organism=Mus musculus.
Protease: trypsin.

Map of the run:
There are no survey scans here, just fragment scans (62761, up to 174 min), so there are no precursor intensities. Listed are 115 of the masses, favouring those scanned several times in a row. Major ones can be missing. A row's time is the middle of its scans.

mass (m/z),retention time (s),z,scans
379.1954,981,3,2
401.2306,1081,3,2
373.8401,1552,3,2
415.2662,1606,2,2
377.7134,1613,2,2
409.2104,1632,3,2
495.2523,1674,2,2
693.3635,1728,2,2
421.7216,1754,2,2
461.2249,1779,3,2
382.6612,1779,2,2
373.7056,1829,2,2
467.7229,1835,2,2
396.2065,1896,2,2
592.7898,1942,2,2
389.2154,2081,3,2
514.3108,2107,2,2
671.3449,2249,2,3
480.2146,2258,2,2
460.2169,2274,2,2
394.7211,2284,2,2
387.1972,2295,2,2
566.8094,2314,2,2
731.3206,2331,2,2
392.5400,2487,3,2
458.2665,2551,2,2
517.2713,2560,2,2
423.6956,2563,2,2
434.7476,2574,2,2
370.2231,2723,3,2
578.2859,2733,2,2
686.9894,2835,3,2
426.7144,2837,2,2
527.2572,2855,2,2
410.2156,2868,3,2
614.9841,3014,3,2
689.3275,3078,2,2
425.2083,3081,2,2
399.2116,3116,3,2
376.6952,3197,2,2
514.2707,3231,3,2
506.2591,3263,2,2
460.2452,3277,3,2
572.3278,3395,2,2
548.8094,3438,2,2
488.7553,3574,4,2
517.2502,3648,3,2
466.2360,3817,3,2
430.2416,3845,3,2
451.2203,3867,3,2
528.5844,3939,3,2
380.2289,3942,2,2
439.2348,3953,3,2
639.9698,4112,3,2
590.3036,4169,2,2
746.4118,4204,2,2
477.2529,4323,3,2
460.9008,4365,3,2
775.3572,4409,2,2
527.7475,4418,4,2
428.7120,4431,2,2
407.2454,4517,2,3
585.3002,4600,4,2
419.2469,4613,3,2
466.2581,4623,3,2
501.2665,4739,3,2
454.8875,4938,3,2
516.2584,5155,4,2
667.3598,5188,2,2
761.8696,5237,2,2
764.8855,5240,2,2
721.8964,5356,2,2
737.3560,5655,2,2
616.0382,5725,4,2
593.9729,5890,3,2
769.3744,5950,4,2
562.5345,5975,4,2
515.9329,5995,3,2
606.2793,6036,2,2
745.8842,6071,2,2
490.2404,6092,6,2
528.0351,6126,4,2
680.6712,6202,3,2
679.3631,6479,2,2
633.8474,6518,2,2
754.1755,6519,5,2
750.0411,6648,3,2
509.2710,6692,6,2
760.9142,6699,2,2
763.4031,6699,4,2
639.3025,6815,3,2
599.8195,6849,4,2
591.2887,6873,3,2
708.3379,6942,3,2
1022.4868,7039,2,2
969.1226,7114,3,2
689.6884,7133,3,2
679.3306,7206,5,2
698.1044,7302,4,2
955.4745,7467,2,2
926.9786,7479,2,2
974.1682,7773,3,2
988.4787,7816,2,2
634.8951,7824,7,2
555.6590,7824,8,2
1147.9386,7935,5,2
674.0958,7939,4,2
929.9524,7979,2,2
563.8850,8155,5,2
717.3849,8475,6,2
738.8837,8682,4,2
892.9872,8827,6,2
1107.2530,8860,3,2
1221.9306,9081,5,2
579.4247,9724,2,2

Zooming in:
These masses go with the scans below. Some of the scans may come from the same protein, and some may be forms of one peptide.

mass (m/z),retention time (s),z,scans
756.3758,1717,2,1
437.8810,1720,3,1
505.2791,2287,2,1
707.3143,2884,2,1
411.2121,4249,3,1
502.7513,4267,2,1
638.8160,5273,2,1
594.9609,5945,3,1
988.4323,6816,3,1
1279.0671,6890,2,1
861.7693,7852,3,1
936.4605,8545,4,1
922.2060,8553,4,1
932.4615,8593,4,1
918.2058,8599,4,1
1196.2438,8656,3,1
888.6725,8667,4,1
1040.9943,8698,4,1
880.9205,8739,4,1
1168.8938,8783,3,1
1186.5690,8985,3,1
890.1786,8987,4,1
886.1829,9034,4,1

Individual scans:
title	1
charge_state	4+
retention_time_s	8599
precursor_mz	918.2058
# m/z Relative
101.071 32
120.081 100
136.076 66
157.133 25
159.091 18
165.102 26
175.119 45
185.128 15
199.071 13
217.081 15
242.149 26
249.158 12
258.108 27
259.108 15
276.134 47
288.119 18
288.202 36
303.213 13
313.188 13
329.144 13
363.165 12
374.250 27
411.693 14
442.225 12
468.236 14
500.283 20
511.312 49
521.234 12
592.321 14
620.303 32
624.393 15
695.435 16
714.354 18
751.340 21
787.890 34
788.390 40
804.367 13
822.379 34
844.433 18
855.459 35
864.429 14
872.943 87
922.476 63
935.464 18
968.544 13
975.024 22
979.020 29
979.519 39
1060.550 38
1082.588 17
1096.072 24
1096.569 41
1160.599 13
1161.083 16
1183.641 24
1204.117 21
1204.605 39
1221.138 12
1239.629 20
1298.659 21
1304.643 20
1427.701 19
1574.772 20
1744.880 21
Identified fragments:
- 175.119: y1+ +R
- 303.213: y2+ +K
- 374.250: y3+ +A
- 511.312: y4+ +H
- 624.393: y5+ +I
- 695.435: y6+ +A
- 855.459: y7+ +C[+57.0215]
- 968.544: y8+ +L
- 1082.588: y9+ +N
- 1183.641: y10+ +T
- 592.321: y10++
- 1298.659: y11+ +D
- 1427.701: y12+ +E
- 714.354: y12++
- 1574.772: y13+ +F
- 787.890: y13++
- 844.433: y14++ +L
- 1744.880: y15+ +G
- 872.943: y15++
- 922.476: y16++ +V
- 979.020: y17++ +L
- 1060.550: y18++ +Y
- 1096.072: y19++ +A
- 1160.599: y20++ +E
- 1204.117: y21++ +S
- 1239.629: y22++ +A
- 276.134: b2+ +FQ
- 363.165: b3+ +S
- 521.234: b5+ +SA
- 620.303: b6+ +V
- 751.340: b7+ +M
- 822.379: b8+ +A
- 935.464: b9+ +L
- 864.429: y15-NH3++
- 259.108: b2-NH3+
- 804.367: b8-H2O+
- 157.133: AL-CO internal
- 185.128: AL internal
- 199.071: SE-H2O internal
- 217.081: SE internal
- 242.149: LQ internal
- 258.108: QE internal
- 288.119: EAS internal
- 313.188: ALQ internal
- 329.144: QEA internal
- 101.071: Q immonium
- 120.081: F immonium
- 136.076: Y immonium
- 788.390: y13++ M+1
- 979.519: y17++ M+1
- 1096.569: y19++ M+1
Proposed sequence: FQSSAVMALQEASEAYLVGLFEDTNLC[+57.0215]AIHAKR - near certain

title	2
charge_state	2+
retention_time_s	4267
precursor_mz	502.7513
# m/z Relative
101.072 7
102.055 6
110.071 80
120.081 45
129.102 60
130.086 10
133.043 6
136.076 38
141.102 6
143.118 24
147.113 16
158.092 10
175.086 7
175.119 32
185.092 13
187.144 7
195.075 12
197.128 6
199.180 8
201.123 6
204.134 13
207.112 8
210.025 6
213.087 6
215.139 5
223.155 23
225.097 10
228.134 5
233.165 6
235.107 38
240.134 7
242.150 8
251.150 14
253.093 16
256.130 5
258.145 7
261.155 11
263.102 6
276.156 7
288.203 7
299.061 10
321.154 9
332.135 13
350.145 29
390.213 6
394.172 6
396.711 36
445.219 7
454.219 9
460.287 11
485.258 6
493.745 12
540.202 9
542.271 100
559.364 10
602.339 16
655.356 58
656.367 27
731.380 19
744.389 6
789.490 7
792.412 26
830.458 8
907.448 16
Identified fragments:
- 175.119: y1+ +R
- 542.271: y4+ +GFY
- 655.356: y5+ +I
- 792.412: y6+ +H
- 396.711: y6++
- 907.448: y7+ +D
- 213.087: b2+ +PD
- 350.145: b3+ +H
- 158.092: y1-NH3+
- 321.154: y2-NH3+
- 195.075: b2-H2O+
- 332.135: b3-H2O+
- 445.219: b4-H2O+
- 185.092: a2+
- 493.745: precursor-H2O++
- 223.155: HI-CO internal
- 225.097: DH-CO internal
- 251.150: HI internal
- 253.093: DH internal
- 110.071: H immonium
- 120.081: F immonium
- 136.076: Y immonium
Proposed sequence: PDHIGFYR - near certain

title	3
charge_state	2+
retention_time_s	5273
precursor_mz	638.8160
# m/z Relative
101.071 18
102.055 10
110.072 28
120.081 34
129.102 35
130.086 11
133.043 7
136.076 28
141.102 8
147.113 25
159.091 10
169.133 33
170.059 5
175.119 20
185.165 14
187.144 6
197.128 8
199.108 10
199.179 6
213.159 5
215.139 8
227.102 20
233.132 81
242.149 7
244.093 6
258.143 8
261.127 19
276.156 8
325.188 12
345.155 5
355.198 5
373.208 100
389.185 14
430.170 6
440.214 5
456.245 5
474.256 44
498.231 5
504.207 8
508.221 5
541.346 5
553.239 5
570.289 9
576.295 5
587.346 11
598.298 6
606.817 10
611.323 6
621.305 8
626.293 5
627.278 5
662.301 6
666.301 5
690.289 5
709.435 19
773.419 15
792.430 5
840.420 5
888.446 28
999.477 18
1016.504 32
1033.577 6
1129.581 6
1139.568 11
Identified fragments:
- 147.113: y1+ +K
- 276.156: y2+ +E
- 373.208: y3+ +P
- 474.256: y4+ +T
- 587.346: y5+ +I
- 773.419: y6+ +W
- 888.446: y7+ +D
- 1016.504: y8+ +Q
- 1129.581: y9+ +L
- 261.127: b2+ +M[+15.9949]L
- 389.185: b3+ +Q
- 504.207: b4+ +D
- 690.289: b5+ +W
- 129.102: y1-H2O+
- 130.086: y1-NH3+
- 258.143: y2-H2O+
- 355.198: y3-H2O+
- 456.245: y4-H2O+
- 999.477: y8-NH3+
- 197.128: b2-CH4SO+
- 325.188: b3-CH4SO+
- 440.214: b4-CH4SO+
- 626.293: b5-CH4SO+
- 840.420: b7-CH4SO+
- 233.132: a2+
- 662.301: a5+
- 606.817: precursor-CH4SO++
- 187.144: IT-CO internal
- 199.108: TP internal
- 215.139: IT internal
- 227.102: PE internal
- 242.149: LQ internal
- 244.093: QD internal
- 430.170: QDW internal
- 101.071: Q immonium
- 102.055: E immonium
- 159.091: W immonium
Proposed sequence: M[+15.9949]LQDWITPEK - near certain

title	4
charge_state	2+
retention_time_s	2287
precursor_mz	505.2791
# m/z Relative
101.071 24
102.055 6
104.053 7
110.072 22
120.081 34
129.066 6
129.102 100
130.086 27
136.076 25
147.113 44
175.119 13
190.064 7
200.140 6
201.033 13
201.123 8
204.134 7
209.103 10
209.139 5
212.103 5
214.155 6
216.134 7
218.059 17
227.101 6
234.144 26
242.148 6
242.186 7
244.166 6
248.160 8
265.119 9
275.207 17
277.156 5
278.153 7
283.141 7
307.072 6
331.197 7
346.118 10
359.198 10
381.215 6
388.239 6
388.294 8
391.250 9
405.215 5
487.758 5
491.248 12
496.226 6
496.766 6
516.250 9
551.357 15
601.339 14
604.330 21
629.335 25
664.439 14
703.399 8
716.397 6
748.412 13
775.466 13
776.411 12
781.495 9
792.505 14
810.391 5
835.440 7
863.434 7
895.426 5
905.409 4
Identified fragments:
- 147.113: y1+ +K
- 275.207: y2+ +K
- 388.294: y3+ +L
- 551.357: y4+ +Y
- 664.439: y5+ +I
- 792.505: y6+ +Q
- 218.059: b2+ +GC[+57.0215]
- 346.118: b3+ +Q
- 863.434: b7+
- 129.102: y1-H2O+
- 130.086: y1-NH3+
- 775.466: y6-NH3+
- 388.239: y6-NH3++
- 190.064: a2+
- 496.766: precursor-NH3++
- 405.215: QIY internal
- 101.071: Q immonium
- 136.076: Y immonium
Proposed sequence: GC[+57.0215]QIYLKK - near certain

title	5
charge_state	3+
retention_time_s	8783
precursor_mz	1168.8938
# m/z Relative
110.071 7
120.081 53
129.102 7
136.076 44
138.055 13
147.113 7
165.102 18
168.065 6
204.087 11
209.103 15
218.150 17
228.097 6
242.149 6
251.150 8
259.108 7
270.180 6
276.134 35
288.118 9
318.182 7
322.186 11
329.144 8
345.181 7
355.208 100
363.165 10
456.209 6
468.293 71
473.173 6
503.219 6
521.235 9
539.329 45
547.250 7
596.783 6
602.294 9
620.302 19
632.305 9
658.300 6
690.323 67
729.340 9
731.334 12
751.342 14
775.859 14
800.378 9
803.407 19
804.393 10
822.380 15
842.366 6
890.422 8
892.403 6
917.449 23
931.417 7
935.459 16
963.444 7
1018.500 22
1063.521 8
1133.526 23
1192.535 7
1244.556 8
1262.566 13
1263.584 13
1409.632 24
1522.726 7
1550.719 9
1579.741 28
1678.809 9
Against scan 1, the neutral mass is about 165.13 Da lighter. The peaks in common include that scan's b2+, b3+, b5+, b6+, b7+, b8+ and b9+. Shifted by that mass: that scan's y7+ to 690.323 (y6+ here), y8+ to 803.407 (y7+ here), y9+ to 917.449 (y8+ here), y10+ to 1018.500 (y9+ here), y11+ to 1133.526 (y10+ here).
Identified fragments:
- 147.113: y1+ +K
- 218.150: y2+ +A
- 355.208: y3+ +H
- 468.293: y4+ +I
- 539.329: y5+ +A
- 690.323: y6+ +C[+47.9847]
- 803.407: y7+ +L
- 917.449: y8+ +N
- 1018.500: y9+ +T
- 1133.526: y10+ +D
- 1262.566: y11+ +E
- 1409.632: y12+ +F
- 1522.726: y13+ +L
- 1579.741: y14+ +G
- 1678.809: y15+ +V
- 276.134: b2+ +FQ
- 363.165: b3+ +S
- 521.235: b5+ +SA
- 620.302: b6+ +V
- 751.342: b7+ +M
- 822.380: b8+ +A
- 935.459: b9+ +L
- 1063.521: b10+ +Q
- 1550.719: b15+
- 129.102: y1-H2O+
- 1244.556: y11-H2O+
- 259.108: b2-NH3+
- 503.219: b5-H2O+
- 602.294: b6-H2O+
- 209.103: HA internal
- 242.149: LQ internal
- 251.150: IH internal
- 270.180: LVG internal
- 288.118: EAS internal
- 318.182: GLF internal
- 322.186: AIH internal
- 329.144: QEA internal
- 110.071: H immonium
- 120.081: F immonium
- 136.076: Y immonium
Proposed sequence: FQSSAVMALQEASEAYLVGLFEDTNLC[+47.9847]AIHAK - very likely

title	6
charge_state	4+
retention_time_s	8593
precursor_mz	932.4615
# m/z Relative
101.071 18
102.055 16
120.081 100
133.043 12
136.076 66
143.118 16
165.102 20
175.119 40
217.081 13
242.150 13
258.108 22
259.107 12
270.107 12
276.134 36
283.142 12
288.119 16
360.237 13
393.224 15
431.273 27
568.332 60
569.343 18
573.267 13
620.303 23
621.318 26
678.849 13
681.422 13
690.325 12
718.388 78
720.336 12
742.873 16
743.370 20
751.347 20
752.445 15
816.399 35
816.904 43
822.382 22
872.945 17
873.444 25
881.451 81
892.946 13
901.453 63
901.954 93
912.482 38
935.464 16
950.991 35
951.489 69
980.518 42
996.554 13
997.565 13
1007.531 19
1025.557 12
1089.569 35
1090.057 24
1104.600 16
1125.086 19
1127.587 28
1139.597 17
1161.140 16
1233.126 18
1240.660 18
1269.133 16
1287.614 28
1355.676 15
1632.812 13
Against scan 1, the neutral mass is about 57.02 Da heavier. Shared peaks include scan 1's b2+, b6+, b7+, b8+, b9+ and y1+. Shifted by that mass: scan 1's y2+ to 360.237, y3+ to 431.273, y4+ to 568.332, y5+ to 681.422, y6+ to 752.445.
Identified fragments:
- 175.119: y1+ +R
- 360.237: y2+ +K[+57.0215]
- 431.273: y3+ +A
- 568.332: y4+ +H
- 681.422: y5+ +I
- 752.445: y6+ +A
- 912.482: y7+ +C[+57.0215]
- 1025.557: y8+ +L
- 1139.597: y9+ +N
- 1240.660: y10+ +T
- 1355.676: y11+ +D
- 742.873: y12++ +E
- 816.399: y13++ +F
- 872.945: y14++ +L
- 901.453: y15++ +G
- 950.991: y16++ +V
- 1007.531: y17++ +L
- 276.134: b2+ +FQ
- 620.303: b6+
- 751.347: b7+ +M
- 822.382: b8+ +A
- 935.464: b9+ +L
- 892.946: y15-NH3++
- 259.107: b2-NH3+
- 217.081: SE internal
- 242.150: LQ internal
- 258.108: QE internal
- 270.107: EAS-H2O internal
- 288.119: EAS internal
- 393.224: AIHA internal
- 101.071: Q immonium
- 102.055: E immonium
- 120.081: F immonium
- 133.043: C(cam) immonium
- 136.076: Y immonium
- 743.370: y12++ M+1
- 816.904: y13++ M+1
- 873.444: y14++ M+1
- 901.954: y15++ M+1
- 951.489: y16++ M+1
Proposed sequence: FQSSAVMALQEASEAYLVGLFEDTNLC[+57.0215]AIHAK[+57.0215]R - very likely

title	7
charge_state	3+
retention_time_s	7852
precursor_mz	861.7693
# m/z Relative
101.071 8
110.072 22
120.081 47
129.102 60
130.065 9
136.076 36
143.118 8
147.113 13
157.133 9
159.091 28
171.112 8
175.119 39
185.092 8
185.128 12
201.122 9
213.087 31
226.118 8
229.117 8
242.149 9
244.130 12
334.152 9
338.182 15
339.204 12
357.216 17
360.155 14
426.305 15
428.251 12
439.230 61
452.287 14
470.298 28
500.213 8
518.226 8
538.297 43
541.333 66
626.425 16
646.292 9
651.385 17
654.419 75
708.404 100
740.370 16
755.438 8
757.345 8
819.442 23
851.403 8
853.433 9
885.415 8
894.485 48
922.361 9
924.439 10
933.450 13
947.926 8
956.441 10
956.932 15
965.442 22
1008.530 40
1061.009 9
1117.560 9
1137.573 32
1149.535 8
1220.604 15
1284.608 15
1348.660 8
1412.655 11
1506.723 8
Identified fragments:
- 175.119: y1+ +R
- 338.182: y2+ +Y
- 439.230: y3+ +T
- 538.297: y4+ +V
- 651.385: y5+ +L
- 708.404: y6+ +G
- 894.485: y7+ +W
- 1008.530: y8+ +N
- 1137.573: y9+ +E
- 1284.608: y10+ +M[+15.9949]
- 1412.655: y12+ +GA
- 965.442: y17++
- 229.117: b2+ +LD
- 357.216: b3+ +K
- 470.298: b4+ +I
- 541.333: b5+ +A
- 654.419: b6+ +I
- 1220.604: y10-CH4SO+
- 1348.660: y12-CH4SO+
- 933.450: y17-CH4SO++
- 956.441: y17-H2O++
- 956.932: y17-NH3++
- 339.204: b3-H2O+
- 452.287: b4-H2O+
- 201.122: a2+
- 626.425: a6+
- 143.118: GL-CO internal
- 157.133: IA-CO internal
- 171.112: GL internal
- 185.092: PD-CO internal
- 185.128: IA internal
- 213.087: PD internal
- 244.130: DK internal
- 360.155: PDF internal
- 426.305: KIAI internal
- 428.251: DKIA internal
- 518.226: PDFGT internal
- 120.081: F immonium
- 136.076: Y immonium
- 159.091: W immonium
Proposed sequence: LDKIAIPDFGTGAM[+15.9949]ENWGLVTYR - near certain

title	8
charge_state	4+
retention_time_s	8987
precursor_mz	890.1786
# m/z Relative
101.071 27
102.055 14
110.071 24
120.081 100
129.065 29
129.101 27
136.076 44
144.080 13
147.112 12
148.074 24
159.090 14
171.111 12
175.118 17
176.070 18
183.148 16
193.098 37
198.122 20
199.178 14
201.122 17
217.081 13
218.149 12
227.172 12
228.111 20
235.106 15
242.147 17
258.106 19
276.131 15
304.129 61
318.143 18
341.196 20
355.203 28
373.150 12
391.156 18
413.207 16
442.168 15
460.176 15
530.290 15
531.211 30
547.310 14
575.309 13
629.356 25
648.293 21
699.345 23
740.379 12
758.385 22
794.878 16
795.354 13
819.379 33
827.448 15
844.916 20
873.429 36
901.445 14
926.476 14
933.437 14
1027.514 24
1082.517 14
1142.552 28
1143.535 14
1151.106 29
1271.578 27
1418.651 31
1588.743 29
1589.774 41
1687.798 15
Identified fragments:
- 147.112: y1+ +K
- 218.149: y2+ +A
- 355.203: y3+ +H
- 699.345: y6+ +C[+57.0215]AI
- 926.476: y8+ +NL
- 1142.552: y10+ +DT
- 1271.578: y11+ +E
- 1418.651: y12+ +F
- 1588.743: y14+ +GL
- 794.878: y14++
- 1082.517: y19++
- 1027.514: y28+++
- 176.070: b1+ +[+27.9949]-F
- 304.129: b2+ +Q
- 391.156: b3+ +S
- 648.293: b6+ +SAV
- 129.101: y1-H2O+
- 201.122: y2-NH3+
- 373.150: b3-H2O+
- 460.176: b4-H2O+
- 531.211: b5-H2O+
- 148.074: a1+
- 276.131: a2+
- 171.111: AV internal
- 217.081: SE internal
- 235.106: AY internal
- 242.147: LQ internal
- 258.106: QE internal
- 318.143: AVM[+15.9949] internal
- 101.071: Q immonium
- 102.055: E immonium
- 110.071: H immonium
- 120.081: F immonium
- 136.076: Y immonium
Proposed sequence: [+27.9949]-FQSSAVM[+15.9949]ALQEASEAYLVGLFEDTNLC[+57.0215]AIHAK - toss-up

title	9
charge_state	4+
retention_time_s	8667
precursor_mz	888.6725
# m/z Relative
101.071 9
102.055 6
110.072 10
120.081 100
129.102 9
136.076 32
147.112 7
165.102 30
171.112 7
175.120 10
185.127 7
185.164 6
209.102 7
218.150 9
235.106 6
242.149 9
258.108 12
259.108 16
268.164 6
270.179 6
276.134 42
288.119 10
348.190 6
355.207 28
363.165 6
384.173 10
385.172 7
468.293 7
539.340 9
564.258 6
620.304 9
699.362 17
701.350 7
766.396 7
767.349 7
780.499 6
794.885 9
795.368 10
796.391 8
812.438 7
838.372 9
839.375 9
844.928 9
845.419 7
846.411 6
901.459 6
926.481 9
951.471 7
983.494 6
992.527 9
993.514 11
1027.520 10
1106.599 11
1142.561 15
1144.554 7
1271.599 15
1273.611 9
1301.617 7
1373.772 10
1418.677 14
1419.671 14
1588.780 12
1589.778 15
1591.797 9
Against scan 5, the neutral mass is about 47.00 Da heavier. The peaks in common include scan 5's b2+, b3+, b6+, y1+, y2+, y3+, y4+ and y5+.
Identified fragments:
- 147.112: y1+ +K
- 218.150: y2+ +A
- 355.207: y3+ +H
- 468.293: y4+ +I
- 539.340: y5+ +A
- 699.362: y6+ +C[+57.0215]
- 812.438: y7+ +L
- 926.481: y8+ +N
- 1027.520: y9+ +T
- 1142.561: y10+ +D
- 1271.599: y11+ +E
- 1418.677: y12+ +F
- 766.396: y13++ +L
- 1588.780: y14+ +G
- 794.885: y14++
- 276.134: b2+ +FQ
- 363.165: b3+ +S
- 620.304: b6+ +SAV
- 767.349: b7+ +M[+15.9949]
- 838.372: b8+ +A
- 951.471: b9+ +L
- 129.102: y1-H2O+
- 259.108: b2-NH3+
- 171.112: AV internal
- 185.127: AL internal
- 209.102: HA internal
- 235.106: AY internal
- 242.149: LQ internal
- 258.108: QE internal
- 270.179: LVG internal
- 288.119: EAS internal
- 348.190: AYL internal
- 101.071: Q immonium
- 102.055: E immonium
- 110.072: H immonium
- 120.081: F immonium
- 136.076: Y immonium
- 839.375: b8+ M+1
- 1419.671: y12+ M+1
- 1589.778: y14+ M+1
Proposed sequence: FQSSAVM[+15.9949]ALQEASEAYLVGLFEDTNLC[+57.0215]AIHAK plus a sodium ion in place of a proton (+21.982 Da), site not determined - very likely

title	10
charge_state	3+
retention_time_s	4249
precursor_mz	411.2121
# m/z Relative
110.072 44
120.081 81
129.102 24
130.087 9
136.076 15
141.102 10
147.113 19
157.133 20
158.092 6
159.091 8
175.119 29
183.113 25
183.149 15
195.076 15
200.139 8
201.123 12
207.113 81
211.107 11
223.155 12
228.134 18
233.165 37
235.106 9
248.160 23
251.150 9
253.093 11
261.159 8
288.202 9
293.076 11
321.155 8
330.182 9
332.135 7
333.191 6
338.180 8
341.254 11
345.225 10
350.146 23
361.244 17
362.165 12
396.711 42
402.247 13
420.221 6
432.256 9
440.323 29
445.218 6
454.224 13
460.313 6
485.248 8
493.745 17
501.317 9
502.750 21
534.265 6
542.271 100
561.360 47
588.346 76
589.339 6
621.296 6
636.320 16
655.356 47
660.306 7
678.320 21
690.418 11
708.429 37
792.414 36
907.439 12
Against scan 2, this peptide measures about 227.13 Da heavier. The peaks in common include scan 2's y1+, y4+, y5+, y6+, y6++ and y7+.
Identified fragments:
- 175.119: y1+ +R
- 338.180: y2+ +Y
- 485.248: y3+ +F
- 542.271: y4+ +G
- 655.356: y5+ +I
- 792.414: y6+ +H
- 396.711: y6++
- 907.439: y7+ +D
- 454.224: y7++
- 502.750: y8++ +P
- 228.134: b2+ +IN
- 158.092: y1-NH3+
- 321.155: y2-NH3+
- 445.218: y7-H2O++
- 493.745: y8-H2O++
- 211.107: b2-NH3+
- 200.139: a2+
- 223.155: HI-CO internal
- 251.150: HI internal
- 253.093: DH internal
- 350.146: PDH internal
- 110.072: H immonium
- 120.081: F immonium
- 136.076: Y immonium
Proposed sequence: INPDHIGFYR - near certain
Likely interfering peptide: KIVVLGSNSWK (3+, m/z 410.91): y1+ 147.113, y2+ 333.191, b3+ 341.254, y3+ 420.221, b4+ 440.323, y4+ 534.265, y5+ 621.296, y6+ 678.320

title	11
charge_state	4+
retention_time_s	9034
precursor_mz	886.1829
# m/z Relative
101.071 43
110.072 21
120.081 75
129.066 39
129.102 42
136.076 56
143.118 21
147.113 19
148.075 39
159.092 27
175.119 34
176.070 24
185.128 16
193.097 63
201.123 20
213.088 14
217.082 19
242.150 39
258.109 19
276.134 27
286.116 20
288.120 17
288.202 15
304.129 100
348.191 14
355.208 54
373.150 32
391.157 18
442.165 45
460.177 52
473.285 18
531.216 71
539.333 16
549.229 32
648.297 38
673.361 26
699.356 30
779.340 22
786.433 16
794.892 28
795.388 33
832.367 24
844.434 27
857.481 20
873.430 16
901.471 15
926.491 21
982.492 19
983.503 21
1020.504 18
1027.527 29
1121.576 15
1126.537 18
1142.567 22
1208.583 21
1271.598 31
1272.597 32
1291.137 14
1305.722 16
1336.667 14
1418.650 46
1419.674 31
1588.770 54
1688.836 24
Compared with scan 5, this peptide measures about 37.04 Da heavier. Shared peaks include scan 5's y1+, y3+ and y5+.
Identified fragments:
- 147.113: y1+ +K
- 355.208: y3+ +HA
- 539.333: y5+ +AI
- 699.356: y6+ +C[+57.0215]
- 926.491: y8+ +NL
- 1027.527: y9+ +T
- 1142.567: y10+ +D
- 1271.598: y11+ +E
- 1418.650: y12+ +F
- 1588.770: y14+ +GL
- 794.892: y14++
- 844.434: y15++ +V
- 982.492: y17++ +YL
- 176.070: b1+ +[+27.9949]-F
- 304.129: b2+ +Q
- 391.157: b3+ +S
- 549.229: b5+ +SA
- 648.297: b6+ +V
- 779.340: b7+ +M
- 129.102: y1-H2O+
- 201.123: y2-NH3+
- 286.116: b2-H2O+
- 373.150: b3-H2O+
- 460.177: b4-H2O+
- 531.216: b5-H2O+
- 832.367: b8-H2O+
- 148.075: a1+
- 276.134: a2+
- 185.128: AL internal
- 217.082: SE internal
- 242.150: LQ internal
- 258.109: QE internal
- 288.120: EAS internal
- 348.191: AYL internal
- 101.071: Q immonium
- 110.072: H immonium
- 120.081: F immonium
- 136.076: Y immonium
- 795.388: y14++ M+1
- 1272.597: y11+ M+1
Proposed sequence: [+27.9949]-FQSSAVMALQEASEAYLVGLFEDTNLC[+57.0215]AIHAK - very likely

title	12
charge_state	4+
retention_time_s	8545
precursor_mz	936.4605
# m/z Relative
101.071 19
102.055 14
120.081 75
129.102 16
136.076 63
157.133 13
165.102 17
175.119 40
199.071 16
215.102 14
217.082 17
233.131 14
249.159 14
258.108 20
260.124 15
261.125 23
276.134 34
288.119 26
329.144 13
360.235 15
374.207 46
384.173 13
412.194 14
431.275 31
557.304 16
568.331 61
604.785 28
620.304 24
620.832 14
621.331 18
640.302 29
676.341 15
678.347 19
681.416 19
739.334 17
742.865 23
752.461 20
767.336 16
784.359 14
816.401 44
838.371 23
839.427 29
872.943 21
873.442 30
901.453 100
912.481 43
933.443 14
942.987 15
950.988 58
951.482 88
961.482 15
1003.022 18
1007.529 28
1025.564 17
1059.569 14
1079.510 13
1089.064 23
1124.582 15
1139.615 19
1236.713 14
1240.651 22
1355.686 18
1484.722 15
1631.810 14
Against scan 6, the neutral mass is about 16.00 Da heavier. Shared peaks include that scan's y10+, y11+, y12++, y13++, y14++, y15++, y16++ and y17++. Moved by the same mass: scan 6's b7+ to 767.336, b8+ to 838.371.
Identified fragments:
- 175.119: y1+ +R
- 360.235: y2+ +K[+57.0215]
- 431.275: y3+ +A
- 568.331: y4+ +H
- 681.416: y5+ +I
- 752.461: y6+ +A
- 912.481: y7+ +C[+57.0215]
- 1025.564: y8+ +L
- 1139.615: y9+ +N
- 1240.651: y10+ +T
- 620.832: y10++
- 1355.686: y11+ +D
- 678.347: y11++
- 1484.722: y12+ +E
- 742.865: y12++
- 1631.810: y13+ +F
- 816.401: y13++
- 872.943: y14++ +L
- 901.453: y15++ +G
- 950.988: y16++ +V
- 1007.529: y17++ +L
- 1089.064: y18++ +Y
- 1124.582: y19++ +A
- 276.134: b2+ +FQ
- 620.304: b6+
- 767.336: b7+ +M[+15.9949]
- 838.371: b8+ +A
- 1079.510: b10+ +LQ
- 933.443: b9-H2O+
- 199.071: SE-H2O internal
- 217.082: SE internal
- 258.108: QE internal
- 288.119: EAS internal
- 329.144: QEA internal
- 101.071: Q immonium
- 102.055: E immonium
- 120.081: F immonium
- 136.076: Y immonium
- 621.331: y10++ M+1
- 873.442: y14++ M+1
- 951.482: y16++ M+1
Proposed sequence: FQSSAVM[+15.9949]ALQEASEAYLVGLFEDTNLC[+57.0215]AIHAK[+57.0215]R - very likely

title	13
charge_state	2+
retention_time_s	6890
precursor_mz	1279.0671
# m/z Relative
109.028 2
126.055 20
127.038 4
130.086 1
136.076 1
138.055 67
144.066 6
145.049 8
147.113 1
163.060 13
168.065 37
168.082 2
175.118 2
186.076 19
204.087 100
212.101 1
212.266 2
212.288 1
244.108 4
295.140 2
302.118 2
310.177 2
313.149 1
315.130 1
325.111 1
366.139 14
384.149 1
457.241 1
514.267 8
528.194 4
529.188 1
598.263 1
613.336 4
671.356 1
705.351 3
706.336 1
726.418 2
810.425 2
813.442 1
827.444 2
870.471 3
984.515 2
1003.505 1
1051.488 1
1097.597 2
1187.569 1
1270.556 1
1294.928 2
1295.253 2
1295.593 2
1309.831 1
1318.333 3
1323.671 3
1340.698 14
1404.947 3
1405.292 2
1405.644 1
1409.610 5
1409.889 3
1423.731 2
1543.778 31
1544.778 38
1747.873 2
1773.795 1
Identified fragments:
- 147.113: y1+ +K
- 310.177: y2+ +Y
- 457.241: y3+ +F
- 514.267: y4+ +G
- 613.336: y5+ +V
- 726.418: y6+ +L
- 870.471: y8+ +GS
- 984.515: y9+ +N
- 1097.597: y10+ +L
- 244.108: b2+ +GW
- 827.444: b8+
- 130.086: y1-NH3+
- 598.263: b6-NH3+
- 138.055: ox HexNAc fragment
- 144.066: ox HexNAc fragment
- 168.065: ox HexNAc-2H2O
- 186.076: ox HexNAc-H2O
- 204.087: ox HexNAc
- 366.139: ox HexHexNAc
- 528.194: ox Hex2HexNAc
- 1340.698: Y0+
- 1543.778: Y1+
- 136.076: Y immonium
- 1544.778: Y1+ M+1
Proposed sequence: GWLN[+1216.4229]GSLVGFYK - very likely

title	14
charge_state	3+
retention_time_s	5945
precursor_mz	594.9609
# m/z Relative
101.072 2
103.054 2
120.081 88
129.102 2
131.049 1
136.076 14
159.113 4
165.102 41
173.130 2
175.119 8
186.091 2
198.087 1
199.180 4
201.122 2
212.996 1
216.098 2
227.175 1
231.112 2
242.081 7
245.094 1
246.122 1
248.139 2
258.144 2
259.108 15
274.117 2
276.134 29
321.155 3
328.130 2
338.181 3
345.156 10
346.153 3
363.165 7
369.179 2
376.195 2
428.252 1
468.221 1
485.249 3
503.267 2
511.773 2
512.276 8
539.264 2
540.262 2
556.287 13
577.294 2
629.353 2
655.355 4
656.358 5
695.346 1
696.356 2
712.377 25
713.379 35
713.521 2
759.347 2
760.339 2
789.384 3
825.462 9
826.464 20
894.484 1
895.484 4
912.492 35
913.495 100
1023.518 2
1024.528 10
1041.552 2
Identified fragments:
- 175.119: y1+ +R
- 629.353: y5+
- 789.384: y6+ +C[+57.0215]
- 159.113: a2+
- 120.081: F immonium
- 136.076: Y immonium
Proposed sequence: SVPM[+15.9949]STYLVC[+57.0215]FAVHR - toss-up

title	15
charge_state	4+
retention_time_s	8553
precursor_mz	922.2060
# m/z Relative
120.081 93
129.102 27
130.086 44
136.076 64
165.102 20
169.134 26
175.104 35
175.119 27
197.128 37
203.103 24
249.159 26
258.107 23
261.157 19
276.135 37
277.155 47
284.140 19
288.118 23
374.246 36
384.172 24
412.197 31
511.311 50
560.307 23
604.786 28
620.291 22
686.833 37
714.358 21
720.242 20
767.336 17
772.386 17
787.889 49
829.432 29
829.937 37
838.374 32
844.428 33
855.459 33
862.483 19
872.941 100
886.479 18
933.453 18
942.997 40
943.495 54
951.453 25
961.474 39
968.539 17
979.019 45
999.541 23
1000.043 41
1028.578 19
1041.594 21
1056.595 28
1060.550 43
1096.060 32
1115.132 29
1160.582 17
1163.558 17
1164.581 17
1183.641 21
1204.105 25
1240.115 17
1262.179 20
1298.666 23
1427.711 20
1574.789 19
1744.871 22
Compared with scan 12, the neutral mass is about 57.02 Da lighter. Recurring here: scan 12's b2+, b7+, b8+ and y1+. Moved by the same mass: that scan's y4+ to 511.311, y7+ to 855.459, y8+ to 968.539, y10+ to 1183.641, y11+ to 1298.666.
Identified fragments:
- 175.119: y1+ +R
- 374.246: y3+ +AK
- 511.311: y4+ +H
- 855.459: y7+ +C[+57.0215]AI
- 968.539: y8+ +L
- 1183.641: y10+ +TN
- 1298.666: y11+ +D
- 1427.711: y12+ +E
- 714.358: y12++
- 1574.789: y13+ +F
- 787.889: y13++
- 844.428: y14++ +L
- 1744.871: y15+ +G
- 872.941: y15++
- 979.019: y17++ +LV
- 1060.550: y18++ +Y
- 1096.060: y19++ +A
- 1160.582: y20++ +E
- 1204.105: y21++ +S
- 276.135: b2+ +FQ
- 767.336: b7+
- 838.374: b8+ +A
- 951.453: b9+ +L
- 933.453: b9-H2O+
- 249.159: YL-CO internal
- 258.107: QE internal
- 261.157: LF internal
- 277.155: YL internal
- 288.118: EAS internal
- 120.081: F immonium
- 136.076: Y immonium
Proposed sequence: FQSSAVM[+15.9949]ALQEASEAYLVGLFEDTNLC[+57.0215]AIHAKR - near certain

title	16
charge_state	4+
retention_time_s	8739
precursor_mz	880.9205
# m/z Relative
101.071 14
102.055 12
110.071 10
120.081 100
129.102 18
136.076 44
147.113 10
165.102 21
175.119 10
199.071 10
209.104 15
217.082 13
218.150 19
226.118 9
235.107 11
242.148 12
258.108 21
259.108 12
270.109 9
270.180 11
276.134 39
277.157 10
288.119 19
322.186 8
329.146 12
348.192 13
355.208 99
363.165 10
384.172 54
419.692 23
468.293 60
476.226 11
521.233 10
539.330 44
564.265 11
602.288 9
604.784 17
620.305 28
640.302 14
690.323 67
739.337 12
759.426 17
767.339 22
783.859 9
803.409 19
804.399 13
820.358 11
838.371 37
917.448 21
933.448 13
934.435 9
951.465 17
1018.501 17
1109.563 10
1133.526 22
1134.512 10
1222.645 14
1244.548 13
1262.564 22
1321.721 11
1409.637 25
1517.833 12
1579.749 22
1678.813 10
Compared with scan 5, the neutral mass is about 15.99 Da heavier. The peaks in common include scan 5's y7+, y8+, y9+, y10+, y11+, y12+, y14+ and y15+. Moved by the same mass: scan 5's b7+ to 767.339, b8+ to 838.371, b9+ to 951.465.
Identified fragments:
- 147.113: y1+ +K
- 218.150: y2+ +A
- 355.208: y3+ +H
- 468.293: y4+ +I
- 539.330: y5+ +A
- 690.323: y6+ +C[+47.9847]
- 803.409: y7+ +L
- 917.448: y8+ +N
- 1018.501: y9+ +T
- 1133.526: y10+ +D
- 1262.564: y11+ +E
- 1409.637: y12+ +F
- 1579.749: y14+ +GL
- 1678.813: y15+ +V
- 276.134: b2+ +FQ
- 363.165: b3+ +S
- 521.233: b5+ +SA
- 620.305: b6+ +V
- 767.339: b7+ +M[+15.9949]
- 838.371: b8+ +A
- 951.465: b9+ +L
- 129.102: y1-H2O+
- 1244.548: y11-H2O+
- 259.108: b2-NH3+
- 602.288: b6-H2O+
- 820.358: b8-H2O+
- 933.448: b9-H2O+
- 934.435: b9-NH3+
- 199.071: SE-H2O internal
- 209.104: HA internal
- 217.082: SE internal
- 235.107: AY internal
- 242.148: LQ internal
- 258.108: QE internal
- 270.109: EAS-H2O internal
- 270.180: LVG internal
- 288.119: EAS internal
- 322.186: AIH internal
- 329.146: QEA internal
- 348.192: AYL internal
- 101.071: Q immonium
- 102.055: E immonium
- 110.071: H immonium
- 120.081: F immonium
- 136.076: Y immonium
Proposed sequence: FQSSAVM[+15.9949]ALQEASEAYLVGLFEDTNLC[+47.9847]AIHAK - very likely

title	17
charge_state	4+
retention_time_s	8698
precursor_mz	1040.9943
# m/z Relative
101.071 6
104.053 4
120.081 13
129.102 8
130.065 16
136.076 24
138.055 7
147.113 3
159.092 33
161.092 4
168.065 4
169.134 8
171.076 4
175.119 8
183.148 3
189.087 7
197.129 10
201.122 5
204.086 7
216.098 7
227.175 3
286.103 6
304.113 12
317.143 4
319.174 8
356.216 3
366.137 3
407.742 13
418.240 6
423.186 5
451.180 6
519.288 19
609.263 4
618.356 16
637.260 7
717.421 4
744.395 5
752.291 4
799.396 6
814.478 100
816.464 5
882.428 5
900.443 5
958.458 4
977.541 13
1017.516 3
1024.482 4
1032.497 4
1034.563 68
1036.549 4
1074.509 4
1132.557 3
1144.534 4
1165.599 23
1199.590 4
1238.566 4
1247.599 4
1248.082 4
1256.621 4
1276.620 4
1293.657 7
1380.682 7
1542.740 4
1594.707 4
Identified fragments:
- 175.119: y1+ +R
- 319.174: y3+ +SG
- 418.240: y4+ +V
- 519.288: y5+ +T
- 618.356: y6+ +V
- 717.421: y7+ +V
- 814.478: y8+ +P
- 407.742: y8++
- 977.541: y9+ +Y
- 1034.563: y10+ +G
- 1165.599: y11+ +M
- 1293.657: y12+ +Q
- 1380.682: y13+ +S
- 189.087: b2+ +TS
- 304.113: b3+ +D
- 451.180: b4+ +F
- 637.260: b5+ +W
- 752.291: b6+ +D
- 1594.707: b14+
- 1024.482: b18++
- 1276.620: y12-NH3+
- 171.076: b2-H2O+
- 286.103: b3-H2O+
- 1238.566: b22-H2O++
- 161.092: a2+
- 423.186: a4+
- 609.263: a5+
- 169.134: PV-CO internal
- 197.129: PV internal
- 201.122: SL internal
- 216.098: SQ internal
- 317.143: TSQ internal
- 101.071: Q immonium
- 104.053: M immonium
- 120.081: F immonium
- 136.076: Y immonium
- 159.092: W immonium
Proposed sequence: TSDFWDSLQEASNLPVKEVMDTWTSQMGYPVVTVSGR - near certain

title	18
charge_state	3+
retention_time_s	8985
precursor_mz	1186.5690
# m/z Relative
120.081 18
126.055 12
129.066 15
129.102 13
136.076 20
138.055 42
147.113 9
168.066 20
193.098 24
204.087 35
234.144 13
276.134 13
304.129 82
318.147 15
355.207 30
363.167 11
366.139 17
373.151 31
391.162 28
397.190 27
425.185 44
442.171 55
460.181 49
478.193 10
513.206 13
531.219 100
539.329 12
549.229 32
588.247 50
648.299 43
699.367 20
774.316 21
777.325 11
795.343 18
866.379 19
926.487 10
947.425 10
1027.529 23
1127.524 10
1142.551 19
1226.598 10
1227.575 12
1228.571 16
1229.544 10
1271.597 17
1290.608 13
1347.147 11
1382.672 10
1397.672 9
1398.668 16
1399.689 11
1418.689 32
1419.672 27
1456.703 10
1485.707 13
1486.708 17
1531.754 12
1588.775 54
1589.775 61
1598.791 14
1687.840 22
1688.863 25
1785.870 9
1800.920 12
Relative to scan 11, this peptide measures about 15.98 Da heavier. The peaks in common include scan 11's y3+, y5+, y6+, y8+, y9+, y10+, y11+ and y14+.
Identified fragments:
- 147.113: y1+ +K
- 355.207: y3+ +HA
- 539.329: y5+ +AI
- 699.367: y6+ +C[+57.0215]
- 926.487: y8+ +NL
- 1027.529: y9+ +T
- 1142.551: y10+ +D
- 1271.597: y11+ +E
- 1418.689: y12+ +F
- 1531.754: y13+ +L
- 1588.775: y14+ +G
- 1687.840: y15+ +V
- 1800.920: y16+ +L
- 304.129: b2+ +[+27.9949]-FQ
- 391.162: b3+ +S
- 478.193: b4+ +S
- 549.229: b5+ +A
- 648.299: b6+ +V
- 795.343: b7+ +M[+15.9949]
- 866.379: b8+ +A
- 129.102: y1-H2O+
- 373.151: b3-H2O+
- 460.181: b4-H2O+
- 531.219: b5-H2O+
- 777.325: b7-H2O+
- 276.134: a2+
- 363.167: a3+
- 318.147: AVM[+15.9949] internal
- 120.081: F immonium
- 136.076: Y immonium
- 1589.775: y14+ M+1
Proposed sequence: [+27.9949]-FQSSAVM[+15.9949]ALQEASEAYLVGLFEDTNLC[+57.0215]AIHAK - very likely

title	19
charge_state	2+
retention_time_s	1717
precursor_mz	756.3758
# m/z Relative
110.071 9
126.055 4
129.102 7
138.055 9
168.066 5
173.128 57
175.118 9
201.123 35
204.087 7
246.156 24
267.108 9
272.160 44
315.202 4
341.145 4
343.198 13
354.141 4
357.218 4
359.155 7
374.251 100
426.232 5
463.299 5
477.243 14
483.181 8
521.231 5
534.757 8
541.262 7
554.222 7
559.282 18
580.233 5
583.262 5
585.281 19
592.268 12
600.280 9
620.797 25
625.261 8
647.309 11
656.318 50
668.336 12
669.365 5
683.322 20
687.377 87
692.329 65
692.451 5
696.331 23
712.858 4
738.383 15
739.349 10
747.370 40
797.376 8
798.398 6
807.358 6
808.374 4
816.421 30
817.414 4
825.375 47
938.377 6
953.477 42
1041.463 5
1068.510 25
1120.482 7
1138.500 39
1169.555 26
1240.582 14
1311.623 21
Identified fragments:
- 374.251: y3+ +ARK
- 687.377: y6+ +PTD
- 816.421: y7+ +E
- 953.477: y8+ +H
- 477.243: y8++
- 1068.510: y9+ +D
- 534.757: y9++
- 1169.555: y10+ +T
- 585.281: y10++
- 1240.582: y11+ +A
- 620.797: y11++
- 1311.623: y12+ +A
- 656.318: y12++
- 712.858: y13++ +I
- 201.123: b2+ +SI
- 272.160: b3+ +A
- 343.198: b4+ +A
- 696.331: b7+ +TDH
- 825.375: b8+ +E
- 1138.500: b11+ +PTD
- 683.322: b13++ +AR
- 129.102: y1-H2O+
- 669.365: y6-H2O+
- 647.309: y12-H2O++
- 426.232: b5-H2O+
- 541.262: b6-H2O+
- 807.358: b8-H2O+
- 1120.482: b11-H2O+
- 173.128: a2+
- 315.202: a4+
- 668.336: a7+
- 797.376: a8+
- 747.370: precursor-H2O++
- 267.108: HE internal
- 354.141: TDH internal
- 359.155: AATD internal
- 483.181: TDHE internal
- 110.071: H immonium
Proposed sequence: SIAATDHEPTDARK - near certain

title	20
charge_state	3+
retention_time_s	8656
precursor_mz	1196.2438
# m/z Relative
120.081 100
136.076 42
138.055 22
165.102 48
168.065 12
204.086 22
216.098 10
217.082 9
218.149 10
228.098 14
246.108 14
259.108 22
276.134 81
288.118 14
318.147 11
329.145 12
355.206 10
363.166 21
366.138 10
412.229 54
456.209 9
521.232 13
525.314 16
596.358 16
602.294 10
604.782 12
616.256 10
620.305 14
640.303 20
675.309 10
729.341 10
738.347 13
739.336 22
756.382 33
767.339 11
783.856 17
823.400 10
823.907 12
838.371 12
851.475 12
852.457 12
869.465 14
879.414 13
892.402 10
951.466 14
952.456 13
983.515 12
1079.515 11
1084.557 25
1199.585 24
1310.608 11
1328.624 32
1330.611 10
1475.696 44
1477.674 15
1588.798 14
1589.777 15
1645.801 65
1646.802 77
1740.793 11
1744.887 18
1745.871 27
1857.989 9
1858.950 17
Relative to scan 9, this peptide measures about 35.05 Da heavier. Shared peaks include that scan's b2+, b3+, b6+, b7+, b8+, b9+ and y2+.
Identified fragments:
- 218.149: y2+ +AK
- 412.229: y3+ +H[+57.0215]
- 525.314: y4+ +I
- 596.358: y5+ +A
- 756.382: y6+ +C[+57.0215]
- 869.465: y7+ +L
- 983.515: y8+ +N
- 1084.557: y9+ +T
- 1199.585: y10+ +D
- 1328.624: y11+ +E
- 1475.696: y12+ +F
- 738.347: y12++
- 1645.801: y14+ +GL
- 823.400: y14++
- 276.134: b2+ +FQ
- 363.166: b3+ +S
- 521.232: b5+ +SA
- 620.305: b6+ +V
- 767.339: b7+ +M[+15.9949]
- 838.371: b8+ +A
- 951.466: b9+ +L
- 1079.515: b10+ +Q
- 1310.608: y11-H2O+
- 729.341: y12-H2O++
- 259.108: b2-NH3+
- 602.294: b6-H2O+
- 1477.674: b14-H2O+
- 216.098: QS internal
- 217.082: SE internal
- 228.098: SSA-H2O internal
- 246.108: SSA internal
- 288.118: EAS internal
- 318.147: AVM[+15.9949] internal
- 329.145: QEA internal
- 120.081: F immonium
- 136.076: Y immonium
- 823.907: y14++ M+1
- 1646.802: y14+ M+1
Proposed sequence: FQSSAVM[+15.9949]ALQEASEAYLVGLFEDTNLC[+57.0215]AIH[+57.0215]AK - likely

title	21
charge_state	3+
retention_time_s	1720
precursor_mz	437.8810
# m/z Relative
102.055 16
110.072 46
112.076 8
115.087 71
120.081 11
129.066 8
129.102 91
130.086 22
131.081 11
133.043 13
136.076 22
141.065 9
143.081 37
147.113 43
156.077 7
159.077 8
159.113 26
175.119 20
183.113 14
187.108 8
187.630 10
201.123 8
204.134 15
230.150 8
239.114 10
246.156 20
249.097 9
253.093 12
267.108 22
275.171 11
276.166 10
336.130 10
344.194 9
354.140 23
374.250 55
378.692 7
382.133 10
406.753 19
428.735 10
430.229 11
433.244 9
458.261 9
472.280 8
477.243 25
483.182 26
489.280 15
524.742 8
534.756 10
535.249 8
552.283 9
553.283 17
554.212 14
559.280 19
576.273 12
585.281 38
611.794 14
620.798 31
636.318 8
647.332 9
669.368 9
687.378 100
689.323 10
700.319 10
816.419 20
Compared with scan 19, this peptide measures about 200.12 Da lighter. Shared peaks include that scan's y3+, y6+, y7+, y8++, y9++, y10++ and y11++. Shifted by that mass: scan 19's b4+ to 143.081 (b2+ here).
Identified fragments:
- 147.113: y1+ +K
- 374.250: y3+ +AR
- 187.630: y3++
- 489.280: y4+ +D
- 687.378: y6+ +PT
- 344.194: y6++
- 816.419: y7+ +E
- 477.243: y8++ +H
- 534.756: y9++ +D
- 585.281: y10++ +T
- 620.798: y11++ +A
- 143.081: b2+ +AA
- 129.102: y1-H2O+
- 130.086: y1-NH3+
- 669.368: y6-H2O+
- 576.273: y10-H2O++
- 611.794: y11-H2O++
- 115.087: a2+
- 239.114: HE-CO internal
- 249.097: HE-H2O internal
- 253.093: DH internal
- 267.108: HE internal
- 336.130: TDH-H2O internal
- 354.140: TDH internal
- 382.133: DHE internal
- 483.182: TDHE internal
- 102.055: E immonium
- 110.072: H immonium
Proposed sequence: AATDHEPTDARK - near certain

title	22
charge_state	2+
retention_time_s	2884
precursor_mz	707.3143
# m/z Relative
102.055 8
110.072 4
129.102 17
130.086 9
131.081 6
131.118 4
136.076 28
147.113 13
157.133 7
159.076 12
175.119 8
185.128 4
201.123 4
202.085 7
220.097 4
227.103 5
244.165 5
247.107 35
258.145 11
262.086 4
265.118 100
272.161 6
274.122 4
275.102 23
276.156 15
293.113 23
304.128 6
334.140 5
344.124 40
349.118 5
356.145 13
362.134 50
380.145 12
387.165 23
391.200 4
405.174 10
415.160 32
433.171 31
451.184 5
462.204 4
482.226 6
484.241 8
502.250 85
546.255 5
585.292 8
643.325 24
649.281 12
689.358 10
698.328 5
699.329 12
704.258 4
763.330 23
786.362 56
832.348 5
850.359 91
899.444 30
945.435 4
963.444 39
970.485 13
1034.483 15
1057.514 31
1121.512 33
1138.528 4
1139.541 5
Identified fragments:
- 147.113: y1+ +K
- 276.156: y2+ +E
- 502.250: y4+ +PE
- 649.281: y5+ +M[+15.9949]
- 763.330: y6+ +N
- 850.359: y7+ +S
- 963.444: y8+ +L
- 482.226: y8++
- 1034.483: y9+ +A
- 1121.512: y10+ +S
- 293.113: b2+ +EY
- 380.145: b3+ +S
- 451.184: b4+ +A
- 129.102: y1-H2O+
- 130.086: y1-NH3+
- 258.145: y2-H2O+
- 484.241: y4-H2O+
- 699.329: y6-CH4SO+
- 786.362: y7-CH4SO+
- 832.348: y7-H2O+
- 899.444: y8-CH4SO+
- 945.435: y8-H2O+
- 970.485: y9-CH4SO+
- 1057.514: y10-CH4SO+
- 275.102: b2-H2O+
- 362.134: b3-H2O+
- 433.171: b4-H2O+
- 546.255: b5-H2O+
- 102.055: a1+
- 265.118: a2+
- 131.081: SA-CO internal
- 157.133: AL-CO internal
- 159.076: SA internal
- 185.128: AL internal
- 201.123: LS internal
- 227.103: PE internal
- 262.086: NM[+15.9949] internal
- 272.161: SAL internal
- 349.118: SNM[+15.9949] internal
- 356.145: PEE internal
- 462.204: LSNM[+15.9949] internal
- 136.076: Y immonium
Proposed sequence: EYSALSNM[+15.9949]PEEK - near certain

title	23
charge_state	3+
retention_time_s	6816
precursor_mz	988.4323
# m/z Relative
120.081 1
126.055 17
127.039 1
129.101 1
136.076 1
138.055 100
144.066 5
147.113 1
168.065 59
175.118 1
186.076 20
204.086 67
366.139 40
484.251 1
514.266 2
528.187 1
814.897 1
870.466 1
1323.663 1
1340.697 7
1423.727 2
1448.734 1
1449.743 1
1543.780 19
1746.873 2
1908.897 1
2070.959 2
Identified fragments:
- 147.113: y1+ +K
- 514.266: y4+ +GFY
- 870.466: y8+
- 129.101: y1-H2O+
- 484.251: y9-NH3++
- 138.055: ox HexNAc fragment
- 144.066: ox HexNAc fragment
- 168.065: ox HexNAc-2H2O
- 186.076: ox HexNAc-H2O
- 204.086: ox HexNAc
- 366.139: ox HexHexNAc
- 528.187: ox Hex2HexNAc
- 1340.697: Y0+
- 1543.780: Y1+
- 1746.873: Y2+
- 1908.897: Y3+
- 2070.959: Y4+
- 120.081: F immonium
- 136.076: Y immonium
Proposed sequence: GWLN[+1622.5816]GSLVGFYK - very likely

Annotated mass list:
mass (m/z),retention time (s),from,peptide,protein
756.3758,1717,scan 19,SIAATDHEPTDARK,Enpep
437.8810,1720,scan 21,AATDHEPTDARK,Enpep
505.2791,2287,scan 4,GC[+57.0215]QIYLKK,Enpep
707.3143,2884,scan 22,EYSALSNM[+15.9949]PEEK,Enpep
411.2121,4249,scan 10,INPDHIGFYR,Enpep
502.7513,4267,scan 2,PDHIGFYR,Enpep
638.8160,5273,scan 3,M[+15.9949]LQDWITPEK,Enpep
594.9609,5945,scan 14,SVPM[+15.9949]STYLVC[+57.0215]FAVHR (uncertain),"Enpep, if the peptide is right"
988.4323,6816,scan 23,GWLN[+1622.5816]GSLVGFYK,Enpep
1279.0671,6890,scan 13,GWLN[+1216.4229]GSLVGFYK,Enpep
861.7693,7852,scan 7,LDKIAIPDFGTGAM[+15.9949]ENWGLVTYR,Enpep
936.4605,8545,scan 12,FQSSAVM[+15.9949]ALQEASEAYLVGLFEDTNLC[+57.0215]AIHAK[+57.0215]R,H3c2
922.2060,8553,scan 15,FQSSAVM[+15.9949]ALQEASEAYLVGLFEDTNLC[+57.0215]AIHAKR,H3c2
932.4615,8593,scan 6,FQSSAVMALQEASEAYLVGLFEDTNLC[+57.0215]AIHAK[+57.0215]R,H3c2
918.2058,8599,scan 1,FQSSAVMALQEASEAYLVGLFEDTNLC[+57.0215]AIHAKR,H3c2
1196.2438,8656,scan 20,FQSSAVM[+15.9949]ALQEASEAYLVGLFEDTNLC[+57.0215]AIH[+57.0215]AK (uncertain),"H3c2, if the peptide is right"
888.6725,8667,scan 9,FQSSAVM[+15.9949]ALQEASEAYLVGLFEDTNLC[+57.0215]AIHAK with a sodium ion in place of a proton (+21.982 Da); the site is not settled,H3c2
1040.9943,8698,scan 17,TSDFWDSLQEASNLPVKEVMDTWTSQMGYPVVTVSGR,Enpep
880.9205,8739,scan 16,FQSSAVM[+15.9949]ALQEASEAYLVGLFEDTNLC[+47.9847]AIHAK,H3c2
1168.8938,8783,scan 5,FQSSAVMALQEASEAYLVGLFEDTNLC[+47.9847]AIHAK,H3c2
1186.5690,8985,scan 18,[+27.9949]-FQSSAVM[+15.9949]ALQEASEAYLVGLFEDTNLC[+57.0215]AIHAK,H3c2
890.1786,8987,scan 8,[+27.9949]-FQSSAVM[+15.9949]ALQEASEAYLVGLFEDTNLC[+57.0215]AIHAK (only a guess),"H3c2, if the peptide is right"
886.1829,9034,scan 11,[+27.9949]-FQSSAVMALQEASEAYLVGLFEDTNLC[+57.0215]AIHAK,H3c2

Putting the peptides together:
- Scans 1, 5, 6, 9, 11, 12, 15, 16 and 18: 2 peptides of Histone H3.2 (H3c2, P84228). These scans cover residues 85-117 of its 136 residues. Scans 8 and 20 may belong here too.
- Scans 2, 3, 4, 7, 10, 13, 17, 19, 21, 22 and 23: 10 peptides of Glutamyl aminopeptidase (Enpep, P16406). These scans cover residues 186-197, 208-221, 244-255, 338-360, 480-489, 493-500, 508-544 and 610-619 of its 945 residues. Scan 14 may belong here too.